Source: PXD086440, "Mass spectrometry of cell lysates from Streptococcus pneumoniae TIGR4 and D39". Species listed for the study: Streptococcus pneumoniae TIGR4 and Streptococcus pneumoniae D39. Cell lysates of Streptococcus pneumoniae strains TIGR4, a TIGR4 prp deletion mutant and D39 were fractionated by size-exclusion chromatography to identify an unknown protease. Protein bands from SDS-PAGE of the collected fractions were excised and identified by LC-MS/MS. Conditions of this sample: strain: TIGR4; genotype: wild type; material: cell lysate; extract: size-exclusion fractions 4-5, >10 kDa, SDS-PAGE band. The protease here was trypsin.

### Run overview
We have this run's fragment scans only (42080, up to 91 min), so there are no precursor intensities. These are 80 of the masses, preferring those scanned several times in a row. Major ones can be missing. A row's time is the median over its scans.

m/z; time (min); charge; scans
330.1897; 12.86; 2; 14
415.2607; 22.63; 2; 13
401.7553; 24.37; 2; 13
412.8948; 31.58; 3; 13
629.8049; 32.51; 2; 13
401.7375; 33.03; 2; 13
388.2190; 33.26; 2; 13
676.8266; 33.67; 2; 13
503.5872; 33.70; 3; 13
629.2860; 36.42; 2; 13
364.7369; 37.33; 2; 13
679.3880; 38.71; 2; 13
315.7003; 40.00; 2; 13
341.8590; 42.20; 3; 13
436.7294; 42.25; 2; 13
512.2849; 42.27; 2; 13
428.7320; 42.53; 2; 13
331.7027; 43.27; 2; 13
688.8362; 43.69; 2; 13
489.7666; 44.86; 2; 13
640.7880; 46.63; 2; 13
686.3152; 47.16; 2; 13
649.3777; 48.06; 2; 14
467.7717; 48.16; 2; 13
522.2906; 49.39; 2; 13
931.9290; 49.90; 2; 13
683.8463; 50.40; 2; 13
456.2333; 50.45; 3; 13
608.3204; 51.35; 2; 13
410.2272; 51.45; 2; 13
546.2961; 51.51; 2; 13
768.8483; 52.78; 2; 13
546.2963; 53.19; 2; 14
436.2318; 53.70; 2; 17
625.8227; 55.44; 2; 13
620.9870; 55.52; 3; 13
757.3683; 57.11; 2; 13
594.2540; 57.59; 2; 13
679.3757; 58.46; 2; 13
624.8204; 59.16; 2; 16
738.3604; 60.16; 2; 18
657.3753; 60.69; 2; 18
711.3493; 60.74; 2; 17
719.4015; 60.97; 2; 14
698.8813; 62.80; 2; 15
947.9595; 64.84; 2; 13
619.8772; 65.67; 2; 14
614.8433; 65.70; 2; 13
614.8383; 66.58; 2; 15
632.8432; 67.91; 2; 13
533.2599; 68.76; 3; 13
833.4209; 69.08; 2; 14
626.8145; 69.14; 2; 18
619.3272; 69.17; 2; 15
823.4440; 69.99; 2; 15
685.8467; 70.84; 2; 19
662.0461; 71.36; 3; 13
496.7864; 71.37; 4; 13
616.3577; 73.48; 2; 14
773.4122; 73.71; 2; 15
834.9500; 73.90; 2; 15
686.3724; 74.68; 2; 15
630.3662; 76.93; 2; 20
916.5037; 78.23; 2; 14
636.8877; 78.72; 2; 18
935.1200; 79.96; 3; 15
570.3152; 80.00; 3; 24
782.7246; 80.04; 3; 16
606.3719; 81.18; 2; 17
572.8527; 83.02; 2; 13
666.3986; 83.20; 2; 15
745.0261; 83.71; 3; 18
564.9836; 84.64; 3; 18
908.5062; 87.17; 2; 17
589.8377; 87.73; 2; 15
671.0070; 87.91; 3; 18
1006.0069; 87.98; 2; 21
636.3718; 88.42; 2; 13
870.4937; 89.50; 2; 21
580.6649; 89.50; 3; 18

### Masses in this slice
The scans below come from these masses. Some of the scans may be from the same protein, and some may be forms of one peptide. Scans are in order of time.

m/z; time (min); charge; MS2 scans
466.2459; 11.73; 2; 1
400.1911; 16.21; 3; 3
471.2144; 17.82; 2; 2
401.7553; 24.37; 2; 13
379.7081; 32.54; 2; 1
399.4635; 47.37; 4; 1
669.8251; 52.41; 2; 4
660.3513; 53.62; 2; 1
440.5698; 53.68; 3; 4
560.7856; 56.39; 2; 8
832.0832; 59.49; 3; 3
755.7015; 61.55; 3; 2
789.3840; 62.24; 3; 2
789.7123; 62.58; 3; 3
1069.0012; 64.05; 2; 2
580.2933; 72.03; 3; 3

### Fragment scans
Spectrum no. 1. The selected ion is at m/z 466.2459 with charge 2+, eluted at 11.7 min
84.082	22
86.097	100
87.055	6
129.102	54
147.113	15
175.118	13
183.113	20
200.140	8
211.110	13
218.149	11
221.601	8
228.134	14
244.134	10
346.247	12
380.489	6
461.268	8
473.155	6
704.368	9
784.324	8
Rank 1: LNNEDKAK 95%
Source protein: Foldase protein PrsA (prsA, Q04KU8)
Labelled peaks:
mz,ion
84.082,Imm-K-NH3
86.097,Imm-L/I
87.055,Imm-N
129.102,y1-H2O+
147.113,y1+
200.140,a2+
211.110,b2-NH3+
218.149,y2+
228.134,b2+
346.247,y3+
461.268,y4+
704.368,y6+

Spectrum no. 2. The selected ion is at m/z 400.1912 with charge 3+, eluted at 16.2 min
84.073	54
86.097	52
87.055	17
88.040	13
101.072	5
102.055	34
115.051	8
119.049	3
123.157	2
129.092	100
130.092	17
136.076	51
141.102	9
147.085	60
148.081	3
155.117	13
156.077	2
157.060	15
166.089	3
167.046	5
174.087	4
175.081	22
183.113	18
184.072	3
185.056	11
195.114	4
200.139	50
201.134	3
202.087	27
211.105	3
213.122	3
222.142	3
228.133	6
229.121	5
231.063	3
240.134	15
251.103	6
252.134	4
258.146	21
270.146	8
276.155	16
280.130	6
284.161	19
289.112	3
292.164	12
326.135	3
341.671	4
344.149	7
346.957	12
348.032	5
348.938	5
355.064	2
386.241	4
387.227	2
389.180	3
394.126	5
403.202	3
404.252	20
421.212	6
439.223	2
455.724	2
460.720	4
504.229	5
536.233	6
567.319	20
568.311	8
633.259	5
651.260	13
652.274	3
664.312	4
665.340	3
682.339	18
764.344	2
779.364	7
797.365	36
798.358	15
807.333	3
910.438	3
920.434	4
Rank 1: SSNIDDYKEK 99%
Source protein: Foldase protein PrsA (prsA, Q04KU8)
Labelled peaks:
mz,ion
86.097,Imm-L/I
87.055,Imm-N
88.040,Imm-D
102.055,Imm-E
136.076,Imm-Y
157.060,b2-H2O+
258.146,y2-H2O+
276.155,y2+
284.161,y4++
289.112,b3+
341.671,y5++
386.241,y3-H2O+
387.227,y3-NH3+
394.126,internal DDY
404.252,y3+
455.724,y7++
504.229,y8-NH3++
536.233,internal DYKE
567.319,y4+
682.339,y5+
779.364,y6-H2O+
797.365,y6+
910.438,y7+

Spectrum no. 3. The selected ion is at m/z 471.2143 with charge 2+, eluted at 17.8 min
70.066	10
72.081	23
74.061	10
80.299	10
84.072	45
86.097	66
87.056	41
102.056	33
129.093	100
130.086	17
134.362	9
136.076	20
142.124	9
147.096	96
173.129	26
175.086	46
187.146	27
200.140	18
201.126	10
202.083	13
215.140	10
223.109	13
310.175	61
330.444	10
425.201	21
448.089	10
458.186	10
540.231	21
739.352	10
Relative to scan 2, this peptide measures about 257.14 Da lighter. Moved by the same mass: scan 2's y4+ to 310.175 (y2+ here), y5+ to 425.201 (y3+ here), y6+ to 540.231 (y4+ here).
Rank 1: SSNIDDYK 90%
Source protein: Foldase protein PrsA (prsA, Q04KU8)
Labelled peaks:
mz,ion
86.097,Imm-L/I
87.056,Imm-N
130.086,y1-NH3+
136.076,Imm-Y
310.175,y2+
425.201,y3+
458.186,internal NIDD
540.231,y4+

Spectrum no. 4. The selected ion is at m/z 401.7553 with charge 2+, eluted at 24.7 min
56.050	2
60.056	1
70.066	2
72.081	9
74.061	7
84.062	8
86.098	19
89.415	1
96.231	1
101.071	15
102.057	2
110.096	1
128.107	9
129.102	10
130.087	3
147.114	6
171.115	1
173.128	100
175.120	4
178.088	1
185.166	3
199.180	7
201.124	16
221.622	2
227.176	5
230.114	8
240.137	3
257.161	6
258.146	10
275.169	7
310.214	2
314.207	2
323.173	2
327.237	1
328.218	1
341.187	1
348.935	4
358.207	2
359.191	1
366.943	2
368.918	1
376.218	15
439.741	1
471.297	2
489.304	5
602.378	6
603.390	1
Rank 1: TVILTQK 99%
Source protein: Foldase protein PrsA (prsA, Q04KU8)
Labelled peaks:
mz,ion
72.081,Imm-V
74.061,a1+
86.098,Imm-L/I
101.071,Imm-Q
129.102,y1-H2O+
130.087,y1-NH3+
147.114,y1+
173.128,a2+
199.180,internal IL-CO
201.124,b2+
227.176,internal IL
230.114,internal TQ
257.161,y2-H2O+
258.146,y2-NH3+
275.169,y2+
314.207,b3+
358.207,y3-H2O+
359.191,y3-NH3+
376.218,y3+
471.297,y4-H2O+
489.304,y4+
602.378,y5+

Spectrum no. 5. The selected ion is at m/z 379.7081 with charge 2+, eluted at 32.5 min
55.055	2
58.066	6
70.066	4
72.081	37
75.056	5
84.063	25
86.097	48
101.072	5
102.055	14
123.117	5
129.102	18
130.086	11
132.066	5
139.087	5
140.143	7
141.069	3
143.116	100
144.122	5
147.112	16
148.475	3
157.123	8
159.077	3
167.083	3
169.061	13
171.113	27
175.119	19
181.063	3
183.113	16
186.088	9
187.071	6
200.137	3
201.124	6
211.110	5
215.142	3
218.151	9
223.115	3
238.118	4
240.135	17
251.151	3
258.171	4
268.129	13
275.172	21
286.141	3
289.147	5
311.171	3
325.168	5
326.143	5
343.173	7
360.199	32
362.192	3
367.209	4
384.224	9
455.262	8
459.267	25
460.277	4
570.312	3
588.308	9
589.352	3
Rank 1: unknown

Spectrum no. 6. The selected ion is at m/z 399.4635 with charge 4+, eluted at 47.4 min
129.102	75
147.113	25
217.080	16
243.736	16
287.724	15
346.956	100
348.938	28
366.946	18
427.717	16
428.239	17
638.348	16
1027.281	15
Rank 1: KVAEAELTDEAYKK 60%
Source protein: Foldase protein PrsA (prsA, Q04KU8), if the peptide is right
Labelled peaks:
mz,ion
129.102,y1-H2O+
147.113,y1+
427.717,y7++
638.348,y5+

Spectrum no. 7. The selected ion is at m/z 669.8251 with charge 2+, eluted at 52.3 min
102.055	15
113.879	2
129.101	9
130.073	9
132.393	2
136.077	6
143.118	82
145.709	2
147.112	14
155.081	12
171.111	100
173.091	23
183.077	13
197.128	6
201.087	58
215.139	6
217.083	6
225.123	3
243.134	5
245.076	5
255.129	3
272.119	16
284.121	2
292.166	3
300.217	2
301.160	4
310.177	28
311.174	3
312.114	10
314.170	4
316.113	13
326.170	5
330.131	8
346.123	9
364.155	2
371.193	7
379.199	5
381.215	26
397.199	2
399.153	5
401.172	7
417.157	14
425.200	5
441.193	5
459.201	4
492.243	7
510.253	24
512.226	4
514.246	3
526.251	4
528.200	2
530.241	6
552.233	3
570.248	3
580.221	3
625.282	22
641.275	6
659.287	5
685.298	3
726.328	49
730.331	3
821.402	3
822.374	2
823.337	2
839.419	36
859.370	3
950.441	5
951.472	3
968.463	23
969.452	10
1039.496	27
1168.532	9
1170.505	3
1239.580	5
Rank 1: VAEAELTDEAYK 99%
Source protein: Foldase protein PrsA (prsA, Q04KU8)
Labelled peaks:
mz,ion
102.055,Imm-E
129.101,y1-H2O+
136.077,Imm-Y
143.118,a2+
147.112,y1+
171.111,b2+
173.091,internal AE-CO
183.077,internal AE-H2O
197.128,internal LT-H2O
201.087,internal AE
215.139,internal LT
217.083,internal TD
225.123,internal EL-H2O
243.134,internal EL
245.076,internal DE
292.166,y2-H2O+
310.177,y2+
314.170,internal AEL
316.113,internal DEA
330.131,internal EAE
346.123,internal TDE
371.193,b4+
381.215,y3+
492.243,y4-H2O+
510.253,y4+
625.282,y5+
726.328,y6+
821.402,y7-H2O+
822.374,y7-NH3+
839.419,y7+
950.441,y8-H2O+
968.463,y8+
1039.496,y9+
1168.532,y10+
1239.580,y11+

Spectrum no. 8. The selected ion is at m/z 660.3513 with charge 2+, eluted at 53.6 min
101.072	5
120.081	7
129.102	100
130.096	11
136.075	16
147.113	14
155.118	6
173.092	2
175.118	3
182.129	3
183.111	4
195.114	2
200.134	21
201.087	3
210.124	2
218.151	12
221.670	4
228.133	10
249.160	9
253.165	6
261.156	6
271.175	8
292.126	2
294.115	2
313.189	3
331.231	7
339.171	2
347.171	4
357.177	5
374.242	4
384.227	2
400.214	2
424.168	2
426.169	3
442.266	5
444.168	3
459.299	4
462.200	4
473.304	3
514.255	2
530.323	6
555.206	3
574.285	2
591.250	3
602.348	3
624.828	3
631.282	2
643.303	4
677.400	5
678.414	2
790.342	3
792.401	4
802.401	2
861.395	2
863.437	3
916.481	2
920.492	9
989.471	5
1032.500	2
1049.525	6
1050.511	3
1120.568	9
Rank 1: AKAEGADFAQLAK 99%
Source protein: Foldase protein PrsA (prsA, Q04KU8)
Labelled peaks:
mz,ion
101.072,Imm-Q
120.081,Imm-F
129.102,y1-H2O+
147.113,y1+
182.129,b2-H2O+
183.111,b2-NH3+
218.151,y2+
253.165,b3-H2O+
271.175,b3+
313.189,internal AQL
331.231,y3+
347.171,internal FAQ
400.214,b4+
442.266,y4-NH3+
459.299,y4+
462.200,internal DFAQ
530.323,y5+
624.828,y12++
643.303,b7+
677.400,y6+
861.395,b9+
920.492,y9+
989.471,b10+
1032.500,y10-NH3+
1049.525,y10+
1120.568,y11+

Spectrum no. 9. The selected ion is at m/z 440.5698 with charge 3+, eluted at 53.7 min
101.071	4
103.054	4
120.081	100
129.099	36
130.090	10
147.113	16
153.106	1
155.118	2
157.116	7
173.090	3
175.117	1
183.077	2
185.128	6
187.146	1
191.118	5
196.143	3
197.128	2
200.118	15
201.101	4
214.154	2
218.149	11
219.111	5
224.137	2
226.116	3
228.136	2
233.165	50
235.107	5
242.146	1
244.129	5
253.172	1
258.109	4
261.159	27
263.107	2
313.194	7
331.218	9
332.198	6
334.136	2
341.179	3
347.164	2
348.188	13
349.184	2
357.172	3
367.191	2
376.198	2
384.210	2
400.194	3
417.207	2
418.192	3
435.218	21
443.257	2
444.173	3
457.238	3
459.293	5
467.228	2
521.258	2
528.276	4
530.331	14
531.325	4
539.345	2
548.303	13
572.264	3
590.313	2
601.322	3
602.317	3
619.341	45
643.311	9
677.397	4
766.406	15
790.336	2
Same neutral mass as scan 8, in a different charge state and at about the same time. The peaks in common include scan 8's b7+, y1+, y2+, y4+, y5+ and y6+.
Rank 1: AKAEGADFAQLAK 99%
Source protein: Foldase protein PrsA (prsA, Q04KU8)
Labelled peaks:
mz,ion
101.071,Imm-Q
120.081,Imm-F
147.113,y1+
218.149,y2+
258.109,internal AEG
457.238,b5+
459.293,y4+
528.276,b6+
530.331,y5+
643.311,b7+
677.397,y6+
Likely co-fragmented peptide: LFALSSNK, charge 2, m/z 440.25; its peaks: b2+ 261.159, b3+ 332.198, y3+ 348.188, y4+ 435.218, y5+ 548.303, b6+ 619.341, y7+ 766.406

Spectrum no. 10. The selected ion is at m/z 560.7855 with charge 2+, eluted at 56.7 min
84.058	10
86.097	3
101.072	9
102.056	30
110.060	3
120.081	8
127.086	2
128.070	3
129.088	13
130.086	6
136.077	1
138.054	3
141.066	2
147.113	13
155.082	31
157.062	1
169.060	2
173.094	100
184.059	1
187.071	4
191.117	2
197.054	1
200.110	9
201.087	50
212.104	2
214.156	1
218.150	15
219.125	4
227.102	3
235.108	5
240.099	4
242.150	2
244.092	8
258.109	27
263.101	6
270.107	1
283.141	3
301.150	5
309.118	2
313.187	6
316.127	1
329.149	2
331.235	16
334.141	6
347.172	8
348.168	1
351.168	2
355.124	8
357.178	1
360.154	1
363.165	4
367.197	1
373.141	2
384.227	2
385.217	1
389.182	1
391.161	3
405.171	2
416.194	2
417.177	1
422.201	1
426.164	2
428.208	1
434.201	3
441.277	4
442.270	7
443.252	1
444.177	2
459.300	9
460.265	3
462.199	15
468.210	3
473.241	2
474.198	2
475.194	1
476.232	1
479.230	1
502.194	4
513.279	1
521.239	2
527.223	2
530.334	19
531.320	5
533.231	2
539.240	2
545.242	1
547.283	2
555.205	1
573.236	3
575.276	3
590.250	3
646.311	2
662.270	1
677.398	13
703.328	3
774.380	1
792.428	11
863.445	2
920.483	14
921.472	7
Against scan 9, this peptide measures about 199.13 Da lighter. Recurring here: scan 9's y1+, y2+, y4+, y5+ and y6+. Shifted by that mass: that scan's b5+ to 258.109 (b3+ here), b6+ to 329.149 (b4+ here), b7+ to 444.177 (b5+ here).
Rank 1: AEGADFAQLAK 99%
Source protein: Foldase protein PrsA (prsA, Q04KU8)
Labelled peaks:
mz,ion
86.097,Imm-L/I
101.072,Imm-Q
102.056,Imm-E
120.081,Imm-F
130.086,y1-NH3+
147.113,y1+
169.060,internal EG-H2O
173.094,a2+
187.071,internal EG
201.087,b2+
214.156,internal QL-CO
218.150,y2+
235.108,internal DF-CO
240.099,b3-H2O+
242.150,internal QL
244.092,internal GAD
258.109,b3+
263.101,internal DF
301.150,a4+
313.187,internal AQL
329.149,b4+
331.235,y3+
334.141,internal ADF
347.172,internal FAQ
384.227,internal AQLA
391.161,internal GADF
426.164,b5-H2O+
442.270,y4-NH3+
444.177,b5+
459.300,y4+
462.199,internal DFAQ
530.334,y5+
573.236,b6-H2O+
662.270,b7+
677.398,y6+
792.428,y7+
920.483,y9+

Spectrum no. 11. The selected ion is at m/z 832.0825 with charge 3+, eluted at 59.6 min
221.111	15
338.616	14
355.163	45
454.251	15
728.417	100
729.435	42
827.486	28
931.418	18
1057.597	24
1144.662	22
Rank 1: TKENGGEITFDSASTEVPEQVKK 60%
Source protein: Foldase protein PrsA (prsA, Q04KU8), if the peptide is right
Labelled peaks:
mz,ion
355.163,internal PEQ
728.417,y6+
827.486,y7+
1057.597,y9+

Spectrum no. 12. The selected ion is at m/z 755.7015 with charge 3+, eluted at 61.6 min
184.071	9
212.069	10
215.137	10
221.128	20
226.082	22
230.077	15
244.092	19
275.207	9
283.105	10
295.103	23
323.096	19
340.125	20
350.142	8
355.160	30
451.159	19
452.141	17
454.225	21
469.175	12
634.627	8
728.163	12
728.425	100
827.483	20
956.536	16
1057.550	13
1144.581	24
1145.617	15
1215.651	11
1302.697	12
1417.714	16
Rank 1: ENGGEITFDSASTEVPEQVKK 90%
Source protein: Foldase protein PrsA (prsA, Q04KU8)
Labelled peaks:
mz,ion
215.137,internal IT
226.082,b2-H2O+
244.092,b2+
275.207,y2+
283.105,b3-H2O+
340.125,b4-H2O+
355.160,internal PEQ
454.225,internal VPEQ
728.425,y6+
827.483,y7+
956.536,y8+
1215.651,y11+
1302.697,y12+
1417.714,y13+

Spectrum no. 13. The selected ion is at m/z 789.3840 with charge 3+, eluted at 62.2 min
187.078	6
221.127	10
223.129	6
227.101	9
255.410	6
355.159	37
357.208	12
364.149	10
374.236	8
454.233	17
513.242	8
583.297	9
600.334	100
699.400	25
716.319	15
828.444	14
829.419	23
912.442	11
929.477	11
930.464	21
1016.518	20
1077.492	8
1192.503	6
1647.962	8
Rank 1: TKENGGEITFDSASTEVPEQVK 90%
Source protein: Foldase protein PrsA (prsA, Q04KU8)
Labelled peaks:
mz,ion
227.101,internal PE
355.159,internal PEQ
357.208,y3-NH3+
364.149,internal TFD
374.236,y3+
600.334,y5+
699.400,y6+
716.319,b7+
828.444,y7+
829.419,b8+
912.442,b9-H2O+
929.477,y8+
930.464,b9+
1016.518,y9+

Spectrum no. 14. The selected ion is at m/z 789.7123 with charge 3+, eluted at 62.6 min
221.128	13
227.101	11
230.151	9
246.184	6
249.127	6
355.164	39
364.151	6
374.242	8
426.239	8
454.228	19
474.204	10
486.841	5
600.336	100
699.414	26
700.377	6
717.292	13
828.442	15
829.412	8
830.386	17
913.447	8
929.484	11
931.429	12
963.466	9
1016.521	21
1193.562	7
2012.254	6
Compared with scan 13, the neutral mass is about 0.98 Da heavier. Recurring here: that scan's y3+, y5+, y6+, y7+, y8+ and y9+. Moved by the same mass: scan 13's b7+ to 717.292, b8+ to 830.386, b9+ to 931.429.
Rank 1: TKEN[+0.9840]GGEITFDSASTEVPEQVK 90%
Source protein: Foldase protein PrsA (prsA, Q04KU8)
Labelled peaks:
mz,ion
227.101,internal PE
230.151,b2+
246.184,y2+
364.151,internal TFD
374.242,y3+
454.228,internal VPEQ
600.336,y5+
699.414,y6+
717.292,b7+
828.442,y7+
830.386,b8+
929.484,y8+
931.429,b9+
1016.521,y9+

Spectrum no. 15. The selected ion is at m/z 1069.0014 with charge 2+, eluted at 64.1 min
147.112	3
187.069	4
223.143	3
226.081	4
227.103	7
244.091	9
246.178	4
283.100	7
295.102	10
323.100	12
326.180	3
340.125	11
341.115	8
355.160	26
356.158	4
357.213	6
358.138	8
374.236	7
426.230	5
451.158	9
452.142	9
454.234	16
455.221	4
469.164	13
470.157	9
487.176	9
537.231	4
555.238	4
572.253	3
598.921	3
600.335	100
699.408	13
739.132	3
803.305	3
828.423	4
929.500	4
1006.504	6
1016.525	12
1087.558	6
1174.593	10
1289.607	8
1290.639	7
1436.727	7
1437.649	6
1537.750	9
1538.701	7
Against scan 12, the neutral mass is about 128.09 Da lighter. Shared peaks include that scan's b2+. Moved by the same mass: that scan's y2+ to 147.112 (y1+ here), y6+ to 600.335 (y5+ here), y11+ to 1087.558 (y10+ here), y12+ to 1174.593 (y11+ here), y13+ to 1289.607 (y12+ here).
Rank 1: ENGGEITFDSASTEVPEQVK 99%
Source protein: Foldase protein PrsA (prsA, Q04KU8)
Labelled peaks:
mz,ion
147.112,y1+
187.069,internal GE
226.081,b2-H2O+
227.103,internal PE
244.091,b2+
246.178,y2+
283.100,b3-H2O+
340.125,b4-H2O+
341.115,b4-NH3+
355.160,internal PEQ
357.213,y3-NH3+
358.138,b4+
374.236,y3+
469.164,b5-H2O+
470.157,b5-NH3+
487.176,b5+
600.335,y5+
699.408,y6+
929.500,y8+
1016.525,y9+
1087.558,y10+
1174.593,y11+
1289.607,y12+
1537.750,y14+

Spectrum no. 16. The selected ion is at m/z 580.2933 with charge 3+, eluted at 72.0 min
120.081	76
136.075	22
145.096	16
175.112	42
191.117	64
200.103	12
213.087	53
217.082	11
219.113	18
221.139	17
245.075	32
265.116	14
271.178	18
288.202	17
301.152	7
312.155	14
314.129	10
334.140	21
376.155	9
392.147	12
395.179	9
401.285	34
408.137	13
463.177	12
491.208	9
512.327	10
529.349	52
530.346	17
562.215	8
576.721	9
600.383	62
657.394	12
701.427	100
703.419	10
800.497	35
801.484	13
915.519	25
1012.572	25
Rank 1: AFDEYTPDVTAQIIR 99%
Source protein: Foldase protein PrsA (prsA, Q04KU8)
Labelled peaks:
mz,ion
120.081,Imm-F
136.075,Imm-Y
191.117,a2+
200.103,internal AQ
213.087,internal PD
217.082,internal DE-CO
219.113,b2+
245.075,internal DE
265.116,internal YT
271.178,y2-NH3+
288.202,y2+
301.152,internal TAQ
312.155,internal PDV
334.140,b3+
392.147,internal FDE
401.285,y3+
408.137,internal DEY
463.177,b4+
491.208,internal EYTP
512.327,y4-NH3+
529.349,y4+
600.383,y5+
701.427,y6+
800.497,y7+
915.519,y8+
1012.572,y9+

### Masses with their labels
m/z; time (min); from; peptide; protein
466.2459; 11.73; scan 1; LNNEDKAK; prsA
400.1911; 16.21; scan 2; SSNIDDYKEK; prsA
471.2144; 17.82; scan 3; SSNIDDYK; prsA
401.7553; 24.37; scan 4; TVILTQK; prsA
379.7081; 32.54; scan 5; unknown; -
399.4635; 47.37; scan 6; KVAEAELTDEAYKK (uncertain); prsA, if the peptide is right
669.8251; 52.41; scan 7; VAEAELTDEAYK; prsA
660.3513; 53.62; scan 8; AKAEGADFAQLAK; prsA
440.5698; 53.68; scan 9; AKAEGADFAQLAK; prsA
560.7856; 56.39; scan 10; AEGADFAQLAK; prsA
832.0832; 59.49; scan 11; TKENGGEITFDSASTEVPEQVKK (uncertain); prsA, if the peptide is right
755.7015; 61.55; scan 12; ENGGEITFDSASTEVPEQVKK; prsA
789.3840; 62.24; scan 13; TKENGGEITFDSASTEVPEQVK; prsA
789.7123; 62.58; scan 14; TKEN[+0.9840]GGEITFDSASTEVPEQVK; prsA
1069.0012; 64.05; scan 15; ENGGEITFDSASTEVPEQVK; prsA
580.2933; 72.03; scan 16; AFDEYTPDVTAQIIR; prsA

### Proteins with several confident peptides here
- Scans 1, 2, 3, 4, 7, 8, 9, 10, 12, 13, 14, 15 and 16: 11 peptides of Foldase protein PrsA (prsA, Q04KU8). These scans cover residues 125-136, 138-160, 166-178, 186-208, 246-255 and 258-264 of its 313 residues. Scans 6 and 11 may belong here too.